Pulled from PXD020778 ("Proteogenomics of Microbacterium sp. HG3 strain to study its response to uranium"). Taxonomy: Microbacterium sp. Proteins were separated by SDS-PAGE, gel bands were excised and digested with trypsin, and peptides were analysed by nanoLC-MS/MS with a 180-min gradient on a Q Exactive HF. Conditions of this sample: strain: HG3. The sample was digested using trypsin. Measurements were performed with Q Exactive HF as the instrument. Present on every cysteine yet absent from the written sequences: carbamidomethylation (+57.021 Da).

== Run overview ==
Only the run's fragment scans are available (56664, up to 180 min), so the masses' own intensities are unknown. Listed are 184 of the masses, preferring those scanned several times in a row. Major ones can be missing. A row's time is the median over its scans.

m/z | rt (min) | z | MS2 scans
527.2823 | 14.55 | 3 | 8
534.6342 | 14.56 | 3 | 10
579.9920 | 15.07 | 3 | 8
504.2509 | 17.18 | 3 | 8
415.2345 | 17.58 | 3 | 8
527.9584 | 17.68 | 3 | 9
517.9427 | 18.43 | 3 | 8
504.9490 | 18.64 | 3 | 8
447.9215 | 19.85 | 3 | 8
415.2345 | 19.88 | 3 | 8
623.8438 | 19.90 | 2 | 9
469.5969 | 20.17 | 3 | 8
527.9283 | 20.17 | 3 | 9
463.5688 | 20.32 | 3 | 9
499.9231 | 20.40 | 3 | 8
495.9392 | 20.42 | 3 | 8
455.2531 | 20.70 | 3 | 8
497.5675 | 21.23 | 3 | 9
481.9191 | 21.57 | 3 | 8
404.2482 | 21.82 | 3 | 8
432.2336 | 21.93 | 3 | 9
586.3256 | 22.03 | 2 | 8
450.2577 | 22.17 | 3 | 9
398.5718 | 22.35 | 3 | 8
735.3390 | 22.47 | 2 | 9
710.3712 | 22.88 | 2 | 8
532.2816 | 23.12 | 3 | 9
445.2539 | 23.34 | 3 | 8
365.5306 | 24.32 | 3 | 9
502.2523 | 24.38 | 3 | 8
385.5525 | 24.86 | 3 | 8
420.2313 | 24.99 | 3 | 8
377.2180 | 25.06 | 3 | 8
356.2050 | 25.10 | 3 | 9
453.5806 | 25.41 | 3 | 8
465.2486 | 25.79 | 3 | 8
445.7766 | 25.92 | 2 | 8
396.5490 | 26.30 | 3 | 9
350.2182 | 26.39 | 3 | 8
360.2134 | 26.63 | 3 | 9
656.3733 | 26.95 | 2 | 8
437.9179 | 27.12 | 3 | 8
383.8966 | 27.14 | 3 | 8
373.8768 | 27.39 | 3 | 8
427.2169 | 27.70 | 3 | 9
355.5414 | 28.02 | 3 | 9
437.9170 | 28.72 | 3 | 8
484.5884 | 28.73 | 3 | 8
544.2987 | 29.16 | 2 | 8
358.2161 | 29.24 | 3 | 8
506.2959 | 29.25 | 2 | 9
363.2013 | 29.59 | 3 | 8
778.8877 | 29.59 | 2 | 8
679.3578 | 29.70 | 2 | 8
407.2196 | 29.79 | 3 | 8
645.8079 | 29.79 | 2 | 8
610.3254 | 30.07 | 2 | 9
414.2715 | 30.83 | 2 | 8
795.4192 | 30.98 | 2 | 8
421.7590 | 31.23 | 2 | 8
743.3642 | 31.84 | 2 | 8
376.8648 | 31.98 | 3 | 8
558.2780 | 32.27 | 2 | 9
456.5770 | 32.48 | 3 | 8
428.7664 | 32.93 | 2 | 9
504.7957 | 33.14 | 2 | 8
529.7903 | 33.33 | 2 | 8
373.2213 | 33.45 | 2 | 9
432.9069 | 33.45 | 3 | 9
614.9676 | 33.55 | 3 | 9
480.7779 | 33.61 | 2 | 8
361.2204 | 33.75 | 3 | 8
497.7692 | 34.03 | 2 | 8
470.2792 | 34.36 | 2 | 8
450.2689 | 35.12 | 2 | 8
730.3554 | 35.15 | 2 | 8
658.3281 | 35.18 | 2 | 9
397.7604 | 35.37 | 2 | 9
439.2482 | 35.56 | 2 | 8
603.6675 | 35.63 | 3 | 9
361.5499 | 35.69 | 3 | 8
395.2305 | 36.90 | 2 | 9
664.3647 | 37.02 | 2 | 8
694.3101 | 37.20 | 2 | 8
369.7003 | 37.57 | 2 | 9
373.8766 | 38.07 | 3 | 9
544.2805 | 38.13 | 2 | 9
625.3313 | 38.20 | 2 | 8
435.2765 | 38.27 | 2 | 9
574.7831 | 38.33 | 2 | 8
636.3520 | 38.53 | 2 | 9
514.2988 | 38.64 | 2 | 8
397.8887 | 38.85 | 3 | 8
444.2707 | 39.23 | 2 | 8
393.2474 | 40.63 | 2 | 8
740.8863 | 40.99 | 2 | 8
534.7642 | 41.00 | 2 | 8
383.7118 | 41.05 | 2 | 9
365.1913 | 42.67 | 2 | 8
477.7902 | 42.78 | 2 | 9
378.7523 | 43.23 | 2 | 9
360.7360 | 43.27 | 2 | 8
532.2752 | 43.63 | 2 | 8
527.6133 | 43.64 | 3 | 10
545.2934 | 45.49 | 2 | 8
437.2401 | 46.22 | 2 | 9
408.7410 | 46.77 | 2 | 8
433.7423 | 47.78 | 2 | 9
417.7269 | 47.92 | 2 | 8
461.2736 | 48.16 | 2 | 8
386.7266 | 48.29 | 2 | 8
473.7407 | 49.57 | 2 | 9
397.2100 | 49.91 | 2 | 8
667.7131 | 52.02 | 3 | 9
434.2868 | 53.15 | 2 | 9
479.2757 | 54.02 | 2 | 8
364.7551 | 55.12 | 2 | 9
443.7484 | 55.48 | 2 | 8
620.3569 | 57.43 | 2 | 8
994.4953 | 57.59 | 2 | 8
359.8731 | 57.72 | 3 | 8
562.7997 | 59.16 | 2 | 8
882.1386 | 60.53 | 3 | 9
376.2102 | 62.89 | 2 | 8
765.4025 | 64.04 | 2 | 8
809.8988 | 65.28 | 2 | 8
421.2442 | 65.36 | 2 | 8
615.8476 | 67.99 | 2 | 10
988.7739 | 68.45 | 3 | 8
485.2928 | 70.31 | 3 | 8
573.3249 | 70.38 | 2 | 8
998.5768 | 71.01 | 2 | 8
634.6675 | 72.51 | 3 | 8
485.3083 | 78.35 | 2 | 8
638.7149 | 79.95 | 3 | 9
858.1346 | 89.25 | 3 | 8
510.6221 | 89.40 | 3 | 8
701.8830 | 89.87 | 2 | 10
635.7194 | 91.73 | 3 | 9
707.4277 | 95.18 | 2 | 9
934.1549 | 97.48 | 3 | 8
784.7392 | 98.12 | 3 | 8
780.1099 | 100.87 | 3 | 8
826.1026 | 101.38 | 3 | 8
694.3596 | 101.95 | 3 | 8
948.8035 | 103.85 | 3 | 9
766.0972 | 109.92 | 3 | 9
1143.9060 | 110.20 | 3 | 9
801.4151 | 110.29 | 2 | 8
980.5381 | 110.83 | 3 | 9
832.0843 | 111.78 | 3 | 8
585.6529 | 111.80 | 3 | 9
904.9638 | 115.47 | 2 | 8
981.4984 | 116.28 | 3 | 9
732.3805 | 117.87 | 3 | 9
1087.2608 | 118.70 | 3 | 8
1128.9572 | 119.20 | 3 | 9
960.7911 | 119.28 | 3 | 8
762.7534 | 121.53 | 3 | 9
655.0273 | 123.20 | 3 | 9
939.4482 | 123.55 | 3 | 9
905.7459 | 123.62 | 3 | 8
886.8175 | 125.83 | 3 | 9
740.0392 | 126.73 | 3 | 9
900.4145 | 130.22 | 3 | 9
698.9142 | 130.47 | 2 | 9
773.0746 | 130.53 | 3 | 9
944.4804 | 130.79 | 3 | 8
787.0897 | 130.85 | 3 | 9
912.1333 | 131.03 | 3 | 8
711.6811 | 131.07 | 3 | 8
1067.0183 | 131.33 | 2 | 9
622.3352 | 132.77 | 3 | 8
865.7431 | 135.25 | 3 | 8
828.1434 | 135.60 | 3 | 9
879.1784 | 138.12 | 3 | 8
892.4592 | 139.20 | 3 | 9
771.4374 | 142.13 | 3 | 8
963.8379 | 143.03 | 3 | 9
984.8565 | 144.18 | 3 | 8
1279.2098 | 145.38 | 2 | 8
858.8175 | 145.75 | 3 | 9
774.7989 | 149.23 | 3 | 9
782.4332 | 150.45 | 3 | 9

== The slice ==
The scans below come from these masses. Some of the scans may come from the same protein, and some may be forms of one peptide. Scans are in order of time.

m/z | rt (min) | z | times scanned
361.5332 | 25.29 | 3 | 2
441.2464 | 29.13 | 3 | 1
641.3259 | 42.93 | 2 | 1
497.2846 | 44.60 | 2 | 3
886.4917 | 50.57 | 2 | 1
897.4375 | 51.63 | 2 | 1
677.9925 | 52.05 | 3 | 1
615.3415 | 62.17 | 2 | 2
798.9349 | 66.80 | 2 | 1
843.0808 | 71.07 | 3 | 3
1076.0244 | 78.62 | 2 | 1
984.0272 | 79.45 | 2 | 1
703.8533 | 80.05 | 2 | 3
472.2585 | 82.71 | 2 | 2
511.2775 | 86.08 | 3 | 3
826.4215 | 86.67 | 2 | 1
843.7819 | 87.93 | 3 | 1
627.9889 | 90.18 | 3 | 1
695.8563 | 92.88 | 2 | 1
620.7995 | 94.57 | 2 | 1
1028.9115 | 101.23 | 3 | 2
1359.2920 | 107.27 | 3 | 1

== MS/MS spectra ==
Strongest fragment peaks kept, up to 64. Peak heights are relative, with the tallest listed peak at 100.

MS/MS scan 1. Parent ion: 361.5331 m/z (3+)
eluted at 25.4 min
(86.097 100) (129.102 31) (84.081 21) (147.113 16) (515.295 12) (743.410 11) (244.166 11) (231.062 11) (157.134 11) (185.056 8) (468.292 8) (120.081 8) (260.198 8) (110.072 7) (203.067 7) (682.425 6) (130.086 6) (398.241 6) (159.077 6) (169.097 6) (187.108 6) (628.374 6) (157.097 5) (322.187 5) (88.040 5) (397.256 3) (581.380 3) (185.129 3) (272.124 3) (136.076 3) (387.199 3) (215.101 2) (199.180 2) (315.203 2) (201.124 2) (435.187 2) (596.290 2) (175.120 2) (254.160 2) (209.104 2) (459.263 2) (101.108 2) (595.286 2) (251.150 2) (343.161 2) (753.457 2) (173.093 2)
Annotated peaks:
84.081 imm. K-NH3
86.097 imm. L/I
88.040 imm. D
101.108 imm. K
110.072 imm. H
129.102 y1-H2O
130.086 y1-NH3
147.113 y1
157.134 int. LA-CO
173.093 int. AT
185.129 int. LA
187.108 a2
203.067 int. DD-CO
209.104 int. AH
215.101 b2
231.062 int. DD
251.150 int. HL
260.198 y2
322.187 int. LAH
397.256 y3
468.292 y4
581.380 y5
682.425 y6
753.457 y7
Ranked matches:
1. VDDATLAHLK - 0.99

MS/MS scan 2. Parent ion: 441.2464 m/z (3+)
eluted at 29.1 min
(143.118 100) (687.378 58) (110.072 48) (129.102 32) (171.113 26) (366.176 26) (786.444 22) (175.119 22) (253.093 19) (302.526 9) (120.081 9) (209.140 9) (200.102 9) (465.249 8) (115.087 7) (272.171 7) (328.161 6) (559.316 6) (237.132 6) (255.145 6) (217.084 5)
Annotated peaks:
110.072 imm. H
143.118 a2
171.113 b2
175.119 y1
209.140 int. HV-CO
237.132 int. HV
253.093 int. DH
255.145 y2-NH3
272.171 y2
366.176 int. IDH
465.249 int. VIDH
687.378 y7
786.444 y8
Ranked matches:
1. AVIDHVSGGTLPR - 0.90

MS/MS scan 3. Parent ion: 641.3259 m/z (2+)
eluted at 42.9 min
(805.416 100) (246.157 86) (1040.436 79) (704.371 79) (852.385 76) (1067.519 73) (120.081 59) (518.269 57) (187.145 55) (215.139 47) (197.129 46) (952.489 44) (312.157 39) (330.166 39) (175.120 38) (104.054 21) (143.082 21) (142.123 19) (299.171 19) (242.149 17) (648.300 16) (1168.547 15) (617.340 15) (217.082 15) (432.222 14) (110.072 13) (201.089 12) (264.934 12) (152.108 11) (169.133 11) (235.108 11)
Annotated peaks:
120.081 imm. F
175.120 y1
187.145 a2
197.129 b2-H2O
215.139 b2
217.082 int. TD
312.157 b3-H2O
330.166 b3
518.269 y5
617.340 y6
704.371 y7
805.416 y8
952.489 y9
1067.519 y10
1168.547 y11
Ranked matches:
1. LTDFTSVANTGR - 0.99
Apparently also in the isolation window: AAVGMGFTDADAR/2 at m/z 641.30, with b2 143.082, b3 242.149, y2 246.157, b4 299.171, y4 432.222, y6 648.300, y8 852.385

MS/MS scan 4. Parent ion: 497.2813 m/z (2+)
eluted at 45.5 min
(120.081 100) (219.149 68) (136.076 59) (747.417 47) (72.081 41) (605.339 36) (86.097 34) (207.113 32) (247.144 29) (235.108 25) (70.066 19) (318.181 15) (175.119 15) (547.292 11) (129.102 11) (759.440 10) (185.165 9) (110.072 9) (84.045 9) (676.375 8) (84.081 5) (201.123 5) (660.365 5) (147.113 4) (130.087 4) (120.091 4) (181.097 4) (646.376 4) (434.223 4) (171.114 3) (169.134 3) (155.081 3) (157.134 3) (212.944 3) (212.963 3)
Annotated peaks:
70.066 imm. P
72.081 imm. V
86.097 imm. L/I
120.081 imm. F
136.076 imm. Y
155.081 int. PG
171.114 int. VA
175.119 y1
219.149 a2
247.144 b2
318.181 b3
605.339 y5
676.375 y6
747.417 y7
Ranked matches:
1. FVAAPGYLR - 0.95

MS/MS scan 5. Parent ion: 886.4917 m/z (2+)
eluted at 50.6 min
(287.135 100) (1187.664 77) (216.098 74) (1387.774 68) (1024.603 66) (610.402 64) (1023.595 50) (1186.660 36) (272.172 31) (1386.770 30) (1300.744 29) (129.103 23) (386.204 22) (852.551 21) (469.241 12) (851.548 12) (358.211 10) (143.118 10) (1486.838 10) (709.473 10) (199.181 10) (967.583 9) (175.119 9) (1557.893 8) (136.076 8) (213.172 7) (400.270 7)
Annotated peaks:
136.076 imm. Y
175.119 y1
216.098 b2
272.172 y2
287.135 b3
358.211 a4
386.204 b4
400.270 y3
610.402 y5
709.473 y6
851.548 y8
1023.595 y10
1186.660 y11
1386.770 y13
Ranked matches:
1. SQAVSLYGDAAVPLKPR - 0.99

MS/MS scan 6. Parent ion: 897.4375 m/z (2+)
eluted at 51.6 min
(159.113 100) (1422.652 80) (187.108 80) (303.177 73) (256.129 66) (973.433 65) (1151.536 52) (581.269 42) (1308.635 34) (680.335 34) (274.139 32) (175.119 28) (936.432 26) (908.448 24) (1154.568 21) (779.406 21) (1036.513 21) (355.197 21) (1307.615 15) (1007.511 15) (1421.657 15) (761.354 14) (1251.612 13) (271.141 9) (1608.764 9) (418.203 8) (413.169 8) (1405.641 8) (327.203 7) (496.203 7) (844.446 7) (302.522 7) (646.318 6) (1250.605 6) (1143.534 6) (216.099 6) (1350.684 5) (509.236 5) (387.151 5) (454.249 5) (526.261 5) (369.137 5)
Annotated peaks:
159.113 a2
175.119 y1
187.108 b2
256.129 b3-H2O
271.141 int. VNG
274.139 b3
303.177 y3
355.197 b4-H2O
418.203 y4
526.261 b6-H2O
581.269 y5
680.335 y6
779.406 y7
908.448 y8
1036.513 y9
1151.536 y10
1250.605 y11
1307.615 y12
1421.657 y13
Ranked matches:
1. SVSVNGVDQEVVYDGAR - 0.99
Apparently also in the isolation window: KYDDVDSIPEGETVAVPDDASNQAR/3 at m/z 897.75, with y7 761.354, b8 936.432, y9 973.433, y11 1143.534

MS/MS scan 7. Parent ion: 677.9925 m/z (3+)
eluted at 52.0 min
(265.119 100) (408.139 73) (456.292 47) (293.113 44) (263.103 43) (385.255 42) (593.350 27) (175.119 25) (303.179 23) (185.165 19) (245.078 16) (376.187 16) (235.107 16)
Annotated peaks:
175.119 y1
235.107 int. DF-CO
245.078 int. ED
263.103 int. DF
265.119 a2
293.113 b2
376.187 int. DFI
385.255 y3
408.139 b3
456.292 y4
593.350 y5
Ranked matches:
1. YEDFIVEDYQHHAPIR - 0.90

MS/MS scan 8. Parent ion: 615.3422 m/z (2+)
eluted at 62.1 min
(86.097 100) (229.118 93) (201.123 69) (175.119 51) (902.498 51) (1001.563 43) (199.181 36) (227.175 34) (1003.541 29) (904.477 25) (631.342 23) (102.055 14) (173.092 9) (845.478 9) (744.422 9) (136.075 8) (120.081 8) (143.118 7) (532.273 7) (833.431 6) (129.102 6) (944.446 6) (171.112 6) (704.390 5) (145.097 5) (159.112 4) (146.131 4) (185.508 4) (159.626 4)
Annotated peaks:
86.097 imm. L/I
102.055 imm. E
175.119 y1
201.123 a2
229.118 b2
532.273 y4
631.342 y5
744.422 y6
845.478 y7
902.498 y8
1001.563 y9
Ranked matches:
1. VEVGTIVQ[+0.9840]LDR - 0.95

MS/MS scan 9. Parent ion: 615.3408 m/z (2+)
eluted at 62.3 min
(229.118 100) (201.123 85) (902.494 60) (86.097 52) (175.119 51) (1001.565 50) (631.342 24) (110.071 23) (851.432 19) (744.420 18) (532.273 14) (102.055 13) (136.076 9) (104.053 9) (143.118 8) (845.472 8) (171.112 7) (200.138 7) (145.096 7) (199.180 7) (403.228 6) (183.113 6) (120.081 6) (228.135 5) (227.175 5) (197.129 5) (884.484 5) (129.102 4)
Same precursor as scan 8 and at about the same time. The peaks in common include scan 8's b2, y1, y4, y5, y6, y7, y8 and y9.
Annotated peaks:
86.097 imm. L/I
102.055 imm. E
175.119 y1
201.123 a2
229.118 b2
403.228 y3
532.273 y4
631.342 y5
744.420 y6
845.472 y7
884.484 y8-H2O
902.494 y8
1001.565 y9
Ranked matches:
1. VEVGTIVQ[+0.9840]LDR - 0.98

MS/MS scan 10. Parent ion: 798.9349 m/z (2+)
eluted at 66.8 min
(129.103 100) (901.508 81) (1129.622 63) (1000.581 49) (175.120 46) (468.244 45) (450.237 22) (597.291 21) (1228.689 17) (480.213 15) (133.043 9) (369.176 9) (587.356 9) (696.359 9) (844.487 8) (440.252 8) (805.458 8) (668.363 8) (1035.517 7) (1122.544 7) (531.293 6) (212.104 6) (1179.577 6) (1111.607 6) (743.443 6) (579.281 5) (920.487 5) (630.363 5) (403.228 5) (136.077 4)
Annotated peaks:
175.120 y1
369.176 b3
403.228 y3
440.252 a4
450.237 b4-H2O
468.244 b4
531.293 y4
579.281 b5-H2O
597.291 b5
630.363 y5
668.363 a6
696.359 b6
743.443 y6
844.487 y7
901.508 y8
1000.581 y9
1111.607 y10-H2O
1129.622 y10
1228.689 y11
Ranked matches:
1. [-17.0265]-QEKVEVGTIVQLDR - 0.99

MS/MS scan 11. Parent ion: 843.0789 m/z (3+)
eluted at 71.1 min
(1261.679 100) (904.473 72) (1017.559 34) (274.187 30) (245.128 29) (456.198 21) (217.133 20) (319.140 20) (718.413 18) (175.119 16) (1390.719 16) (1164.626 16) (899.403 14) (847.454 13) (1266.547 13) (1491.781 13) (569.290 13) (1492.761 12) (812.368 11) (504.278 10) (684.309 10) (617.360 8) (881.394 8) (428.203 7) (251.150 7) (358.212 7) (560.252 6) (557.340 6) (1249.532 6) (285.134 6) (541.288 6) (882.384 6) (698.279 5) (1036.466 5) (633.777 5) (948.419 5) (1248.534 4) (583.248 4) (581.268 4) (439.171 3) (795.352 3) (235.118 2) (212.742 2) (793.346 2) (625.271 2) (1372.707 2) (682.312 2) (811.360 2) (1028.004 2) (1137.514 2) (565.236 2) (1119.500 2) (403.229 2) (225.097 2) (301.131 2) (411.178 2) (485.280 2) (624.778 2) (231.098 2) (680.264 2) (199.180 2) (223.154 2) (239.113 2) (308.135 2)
Annotated peaks:
175.119 y1
217.133 int. PF-CO
223.154 int. HL-CO
225.097 int. SH
231.098 int. TE
239.113 int. HT
245.128 int. PF
251.150 int. HL
274.187 y2
285.134 int. FH
301.131 b3-H2O
319.140 b3
358.212 int. PFL
403.229 y3
428.203 a4
439.171 b4-NH3
456.198 b4
504.278 y4
541.288 a5
560.252 b11-H2O++
569.290 b5
617.360 y5
624.778 b12-H2O++
625.271 b12-NH3++
633.777 b12++
682.312 b13++
684.309 b6
718.413 y6
795.352 b8-NH3
812.368 b8
847.454 y7
881.394 b9-H2O
882.384 b9-NH3
899.403 b9
904.473 y8
1017.559 y9
1028.004 y19-NH3++
1036.466 b10
1119.500 b11-H2O
1137.514 b11
1164.626 y10
1248.534 b12-H2O
1249.532 b12-NH3
1261.679 y11
1266.547 b12
1372.707 y12-H2O
1390.719 y12
1491.781 y13
Ranked matches:
1. NGFHLDGASHTEPFLGETLTEVR - 0.99

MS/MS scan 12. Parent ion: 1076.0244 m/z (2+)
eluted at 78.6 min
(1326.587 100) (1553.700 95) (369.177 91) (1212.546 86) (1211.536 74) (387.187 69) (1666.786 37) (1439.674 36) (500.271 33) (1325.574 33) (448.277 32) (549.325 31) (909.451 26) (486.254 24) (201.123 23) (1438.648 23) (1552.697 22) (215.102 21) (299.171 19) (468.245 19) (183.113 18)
Annotated peaks:
215.102 b2
299.171 int. ALN
387.187 int. DVTA
448.277 y4
468.245 b5-H2O
486.254 b5
549.325 y5
1211.536 y12
1212.546 y12 isotope
1325.574 y13
1438.648 y14
1552.697 y15
Ranked matches:
1. VDVTALNLNGMDCGAATSTLK - 0.90

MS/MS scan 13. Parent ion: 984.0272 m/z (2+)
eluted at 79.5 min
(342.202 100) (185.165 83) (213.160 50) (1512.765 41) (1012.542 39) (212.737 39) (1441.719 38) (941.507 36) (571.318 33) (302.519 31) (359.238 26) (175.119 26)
Annotated peaks:
175.119 y1
185.165 a2
213.160 b2
342.202 b3
359.238 y3
571.318 y5
941.507 y8
1012.542 y9
1441.719 y13
1512.765 y14
Ranked matches:
1. IVELANDSLALEQPDLAR - 0.99

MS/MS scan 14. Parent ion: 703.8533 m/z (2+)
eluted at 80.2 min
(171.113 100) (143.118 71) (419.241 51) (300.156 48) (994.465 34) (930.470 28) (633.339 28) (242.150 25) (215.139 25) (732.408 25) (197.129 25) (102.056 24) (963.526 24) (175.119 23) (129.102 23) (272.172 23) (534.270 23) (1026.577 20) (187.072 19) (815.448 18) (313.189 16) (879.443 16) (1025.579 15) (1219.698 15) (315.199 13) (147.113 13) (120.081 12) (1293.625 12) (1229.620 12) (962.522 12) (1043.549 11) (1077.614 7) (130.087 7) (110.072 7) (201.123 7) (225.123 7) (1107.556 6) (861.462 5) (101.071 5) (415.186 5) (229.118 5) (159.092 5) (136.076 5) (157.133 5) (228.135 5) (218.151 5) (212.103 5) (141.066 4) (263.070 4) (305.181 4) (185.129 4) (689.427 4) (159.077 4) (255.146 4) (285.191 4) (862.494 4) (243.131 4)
Annotated peaks:
102.056 imm. E
120.081 imm. F
143.118 a2
159.077 int. GE-CO
171.113 b2
175.119 y1
187.072 int. GE
201.123 int. LD-CO
229.118 int. LD
255.146 y2-NH3
263.070 int. DM[+15.9949]
272.172 y2
300.156 b3
415.186 int. GELD
419.241 y3
534.270 y4
633.339 y5
732.408 y6
815.448 y7-CH4SO
879.443 y7
930.470 y8-CH4SO
994.465 y8
1043.549 y9-CH4SO
1107.556 y9
1229.620 y11-CH4SO
1293.625 y11
Ranked matches:
1. IGELDM[+15.9949]VVDFPR - 0.99

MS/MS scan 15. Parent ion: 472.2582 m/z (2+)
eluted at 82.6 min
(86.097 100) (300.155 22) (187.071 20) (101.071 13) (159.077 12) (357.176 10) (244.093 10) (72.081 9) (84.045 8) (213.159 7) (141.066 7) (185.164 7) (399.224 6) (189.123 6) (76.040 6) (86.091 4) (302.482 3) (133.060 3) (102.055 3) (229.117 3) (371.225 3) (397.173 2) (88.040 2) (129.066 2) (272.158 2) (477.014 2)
Annotated peaks:
72.081 imm. V
76.040 y1
84.045 imm. E-H2O
86.097 imm. L/I
88.040 imm. D
101.071 imm. Q
102.055 imm. E
159.077 a2
185.164 int. LV-CO
187.071 b2
189.123 y2
213.159 int. LV
229.117 int. LD
244.093 int. DQ
272.158 a3
300.155 b3
357.176 int. LDQ
399.224 b4
Ranked matches:
1. GELVLDQLG - 0.99

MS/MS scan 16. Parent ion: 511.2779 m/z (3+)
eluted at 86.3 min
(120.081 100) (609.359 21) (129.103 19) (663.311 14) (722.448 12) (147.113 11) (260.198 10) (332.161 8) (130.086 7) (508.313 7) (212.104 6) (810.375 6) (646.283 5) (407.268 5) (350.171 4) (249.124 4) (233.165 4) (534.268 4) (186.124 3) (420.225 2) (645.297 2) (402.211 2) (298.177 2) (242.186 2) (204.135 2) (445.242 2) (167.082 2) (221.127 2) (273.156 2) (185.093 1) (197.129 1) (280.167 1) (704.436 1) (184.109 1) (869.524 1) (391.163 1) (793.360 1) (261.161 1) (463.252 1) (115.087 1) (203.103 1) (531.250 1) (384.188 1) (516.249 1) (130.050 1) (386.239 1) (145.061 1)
Annotated peaks:
120.081 imm. F
129.103 y1-H2O
130.086 y1-NH3
145.061 b2
147.113 y1
185.093 int. TT-H2O
186.124 int. GK
203.103 int. TT
204.135 y3++
221.127 int. TF-CO
233.165 int. FL-CO
242.186 y2-H2O
249.124 int. TF
260.198 y2
261.161 int. FL
273.156 b3
332.161 b6++
350.171 int. TTF
391.163 int. FNE
402.211 b4-H2O
407.268 y3
420.225 b4
508.313 y4
516.249 b5-H2O
534.268 b5
609.359 y5
645.297 b6-H2O
646.283 b6-NH3
663.311 b6
704.436 y6-H2O
722.448 y6
793.360 b7-NH3
810.375 b7
869.524 y7
Ranked matches:
1. SGKFNEFLTTFLK - 0.99

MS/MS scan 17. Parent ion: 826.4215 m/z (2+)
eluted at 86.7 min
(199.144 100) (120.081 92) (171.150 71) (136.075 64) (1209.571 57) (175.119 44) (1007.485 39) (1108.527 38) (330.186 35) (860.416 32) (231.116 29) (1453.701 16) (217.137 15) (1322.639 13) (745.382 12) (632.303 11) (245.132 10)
Annotated peaks:
120.081 imm. F
171.150 a2
175.119 y1
199.144 b2
217.137 int. ML-CO
231.116 int. VM
245.132 int. ML
330.186 b3
632.303 y6
745.382 y7
860.416 y8
1007.485 y9
1108.527 y10
1209.571 y11
1322.639 y12
1453.701 y13
Ranked matches:
1. VVMLTTFDLDEAAAR - 0.99

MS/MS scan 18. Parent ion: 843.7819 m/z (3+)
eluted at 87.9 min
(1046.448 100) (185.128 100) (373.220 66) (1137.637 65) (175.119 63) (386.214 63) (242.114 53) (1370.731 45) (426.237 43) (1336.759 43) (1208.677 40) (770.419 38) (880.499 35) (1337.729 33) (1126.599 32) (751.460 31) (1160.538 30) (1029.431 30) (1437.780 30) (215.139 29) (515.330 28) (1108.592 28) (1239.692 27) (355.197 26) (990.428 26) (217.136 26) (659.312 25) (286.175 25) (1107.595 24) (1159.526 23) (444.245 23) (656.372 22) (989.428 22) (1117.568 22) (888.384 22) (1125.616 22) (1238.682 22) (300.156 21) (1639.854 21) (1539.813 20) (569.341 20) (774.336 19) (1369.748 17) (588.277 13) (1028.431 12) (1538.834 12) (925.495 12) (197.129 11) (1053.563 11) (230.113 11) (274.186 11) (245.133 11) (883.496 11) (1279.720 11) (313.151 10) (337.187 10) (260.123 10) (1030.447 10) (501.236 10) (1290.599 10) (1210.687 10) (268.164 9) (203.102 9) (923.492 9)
Annotated peaks:
175.119 y1
185.128 b2
230.113 int. TGA
242.114 int. TSA-H2O
260.123 int. TSA
268.164 b3-H2O
274.186 y2
286.175 b3
300.156 int. ALD
355.197 b4-H2O
426.237 b5-H2O
444.245 b5
515.330 y4
751.460 y6
880.499 y7
1137.637 y10
1208.677 y11
1279.720 y12
1437.780 y14
1538.834 y15
1639.854 y16
Ranked matches:
1. AITSALDAFTTTGAAGSIEHVQLVR - 0.99
Apparently also in the isolation window: IASWRPDVVTLMIGTNDASDGGPR/3 at m/z 843.42, with y4 386.214, y6 588.277, y7 659.312, y8 774.336, y9 888.384, b8 925.495, y10 989.428, y11 1046.448, y12 1159.526, b11 1238.682

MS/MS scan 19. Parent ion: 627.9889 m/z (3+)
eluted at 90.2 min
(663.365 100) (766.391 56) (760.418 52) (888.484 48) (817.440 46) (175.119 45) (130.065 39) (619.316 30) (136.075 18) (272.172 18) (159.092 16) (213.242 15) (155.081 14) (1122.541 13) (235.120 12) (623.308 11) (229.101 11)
Annotated peaks:
155.081 int. GP
175.119 y1
229.101 int. PM
235.120 int. PH
619.316 b6
663.365 y5
760.418 y6
766.391 b7
817.440 y7
888.484 y8
1122.541 b11
Ranked matches:
1. VDAPHVFPMAGPPMFLR - 0.90

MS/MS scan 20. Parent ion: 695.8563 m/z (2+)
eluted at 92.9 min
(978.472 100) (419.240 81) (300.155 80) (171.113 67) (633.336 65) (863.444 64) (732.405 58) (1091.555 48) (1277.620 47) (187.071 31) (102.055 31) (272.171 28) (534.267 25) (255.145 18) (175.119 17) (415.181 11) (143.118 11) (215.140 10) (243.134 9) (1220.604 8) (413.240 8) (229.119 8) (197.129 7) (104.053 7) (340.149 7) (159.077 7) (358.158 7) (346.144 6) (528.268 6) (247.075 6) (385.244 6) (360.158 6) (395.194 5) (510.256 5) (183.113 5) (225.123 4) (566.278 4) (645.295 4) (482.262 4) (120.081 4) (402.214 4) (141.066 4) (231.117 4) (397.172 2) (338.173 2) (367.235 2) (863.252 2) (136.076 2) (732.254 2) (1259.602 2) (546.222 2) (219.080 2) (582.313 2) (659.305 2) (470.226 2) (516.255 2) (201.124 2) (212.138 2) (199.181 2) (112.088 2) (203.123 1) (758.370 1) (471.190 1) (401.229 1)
Against scan 14, this peptide measures about 15.99 Da lighter. Shared peaks include scan 14's b2, b3, y1, y2, y3, y4, y5 and y6. Shifted by that mass: scan 14's y7 to 863.444, y8 to 978.472, y9 to 1091.555, y11 to 1277.620.
Annotated peaks:
102.055 imm. E
104.053 imm. M
112.088 imm. R-NH3
120.081 imm. F
143.118 a2
159.077 int. GE-CO
171.113 b2
175.119 y1
187.071 int. GE
201.124 int. LD-CO
203.123 int. MV-CO
215.140 int. EL-CO
219.080 int. DM-CO
225.123 int. EL-H2O
229.119 int. LD
231.117 int. MV
243.134 int. EL
247.075 int. DM
255.145 y2-NH3
272.171 y2
300.155 b3
346.144 int. DMV
360.158 int. LDM
385.244 a4
401.229 y3-H2O
402.214 y3-NH3
413.240 b4
415.181 int. GELD
419.240 y3
510.256 b5-H2O
516.255 y4-H2O
528.268 b5
534.267 y4
633.336 y5
659.305 b6
732.405 y6
758.370 b7
863.444 y7
978.472 y8
1091.555 y9
1220.604 y10
1259.602 y11-H2O
1277.620 y11
Ranked matches:
1. IGELDMVVDFPR - 0.99

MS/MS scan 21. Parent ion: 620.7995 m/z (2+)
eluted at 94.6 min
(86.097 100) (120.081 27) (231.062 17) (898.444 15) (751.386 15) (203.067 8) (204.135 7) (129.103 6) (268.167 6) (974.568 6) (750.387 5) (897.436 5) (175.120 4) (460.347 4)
Annotated peaks:
86.097 imm. L/I
120.081 imm. F
129.103 y1-H2O
203.067 a2
204.135 y2
231.062 b2
750.387 y7
897.436 y8
Ranked matches:
1. DDLFDFNGLGK - 0.90

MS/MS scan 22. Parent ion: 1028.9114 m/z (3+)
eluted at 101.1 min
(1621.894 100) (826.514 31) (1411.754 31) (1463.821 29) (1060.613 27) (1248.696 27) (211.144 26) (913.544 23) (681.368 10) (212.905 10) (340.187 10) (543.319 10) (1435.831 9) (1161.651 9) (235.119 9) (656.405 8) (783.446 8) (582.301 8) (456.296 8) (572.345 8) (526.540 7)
Annotated peaks:
211.144 int. PL
235.119 int. PH
340.187 int. PLE
456.296 y4
543.319 y5
582.301 b5
656.405 y6
681.368 b6
826.514 y8
913.544 y9
1060.613 y10
1161.651 y11
1248.696 y12
1411.754 y13
1435.831 a13
1463.821 b13
1621.894 y15
Ranked matches:
1. IAPHYVKPLETTIPIYSTFSGILSAPLR - 0.90

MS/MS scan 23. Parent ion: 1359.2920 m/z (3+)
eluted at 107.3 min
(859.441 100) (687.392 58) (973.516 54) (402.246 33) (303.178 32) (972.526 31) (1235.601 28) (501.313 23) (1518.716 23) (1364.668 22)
Annotated peaks:
303.178 y2
402.246 y3
501.313 y4
687.392 y5
859.441 y7
972.526 y8
1235.601 b10
Ranked matches:
1. CLSVDRIEYVENWYQEQTDQTEDAEIGDWVVQR isolated at M+2 - 0.80

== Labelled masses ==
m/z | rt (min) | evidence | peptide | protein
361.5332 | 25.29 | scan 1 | VDDATLAHLK | Uncharacterized protein (A0ACD4B4K6)
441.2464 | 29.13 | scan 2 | AVIDHVSGGTLPR | Histidine phosphatase family protein (A0ACD4B1A7)
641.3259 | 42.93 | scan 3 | LTDFTSVANTGR | -
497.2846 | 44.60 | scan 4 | FVAAPGYLR | Histidine phosphatase family protein (A0ACD4B1A7)
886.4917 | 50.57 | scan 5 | SQAVSLYGDAAVPLKPR | -
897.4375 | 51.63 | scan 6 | SVSVNGVDQEVVYDGAR | -
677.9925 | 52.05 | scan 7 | YEDFIVEDYQHHAPIR | -
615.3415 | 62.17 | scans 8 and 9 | VEVGTIVQ[+0.9840]LDR | rplU
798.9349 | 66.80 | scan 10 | [-17.0265]-QEKVEVGTIVQLDR | rplU
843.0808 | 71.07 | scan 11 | NGFHLDGASHTEPFLGETLTEVR | -
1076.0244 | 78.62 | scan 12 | VDVTALNLNGMDCGAATSTLK | -
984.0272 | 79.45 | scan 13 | IVELANDSLALEQPDLAR | -
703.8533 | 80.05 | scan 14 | IGELDM[+15.9949]VVDFPR | Iron-sulfur cluster-binding protein, RIESKE family (A0A4Y4B5T9)
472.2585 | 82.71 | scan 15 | GELVLDQLG | Uncharacterized protein (A0ACD4B4K6)
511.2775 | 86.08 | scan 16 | SGKFNEFLTTFLK | Iron-sulfur cluster-binding protein, RIESKE family (A0A4Y4B5T9)
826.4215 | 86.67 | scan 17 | VVMLTTFDLDEAAAR | -
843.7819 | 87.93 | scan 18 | AITSALDAFTTTGAAGSIEHVQLVR | -
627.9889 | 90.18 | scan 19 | VDAPHVFPMAGPPMFLR | Iron-sulfur cluster-binding protein, RIESKE family (A0A4Y4B5T9)
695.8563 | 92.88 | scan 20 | IGELDMVVDFPR | Iron-sulfur cluster-binding protein, RIESKE family (A0A4Y4B5T9)
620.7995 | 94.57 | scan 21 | DDLFDFNGLGK | Iron-sulfur cluster-binding protein, RIESKE family (A0A4Y4B5T9)
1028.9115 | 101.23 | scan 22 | IAPHYVKPLETTIPIYSTFSGILSAPLR | -
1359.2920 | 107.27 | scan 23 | CLSVDRIEYVENWYQEQTDQTEDAEIGDWVVQR isolated at M+2 (uncertain) | a variant or close relative of Iron-sulfur cluster-binding protein, RIESKE family (A0A4Y4B5T9), if the peptide is right

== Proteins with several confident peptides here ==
- Scans 1 and 15: 2 peptides of Uncharacterized protein (NMQ05_15555, A0ACD4B4K6, Microbacterium maritypicum). These scans cover residues 15-24 and 90-98 of its 98 residues.
- Scans 2 and 4: 2 peptides of Histidine phosphatase family protein (NMQ05_09240, A0ACD4B1A7, Microbacterium maritypicum). These scans cover residues 154-166 and 179-187 of its 195 residues.
- Scans 8, 9 and 10: 2 peptides of 50S ribosomal protein L21 (rplU, A0ACD4BAA8, Microbacterium maritypicum). These scans cover residues 12-25 of its 102 residues.
- Scans 14, 16, 19, 20 and 21: 4 peptides of Iron-sulfur cluster-binding protein, RIESKE family (F6W70_08500, A0A4Y4B5T9, Microbacterium maritypicum). These scans cover residues 211-238, 359-370 and 418-430 of its 525 residues. Scan 23 may belong here too.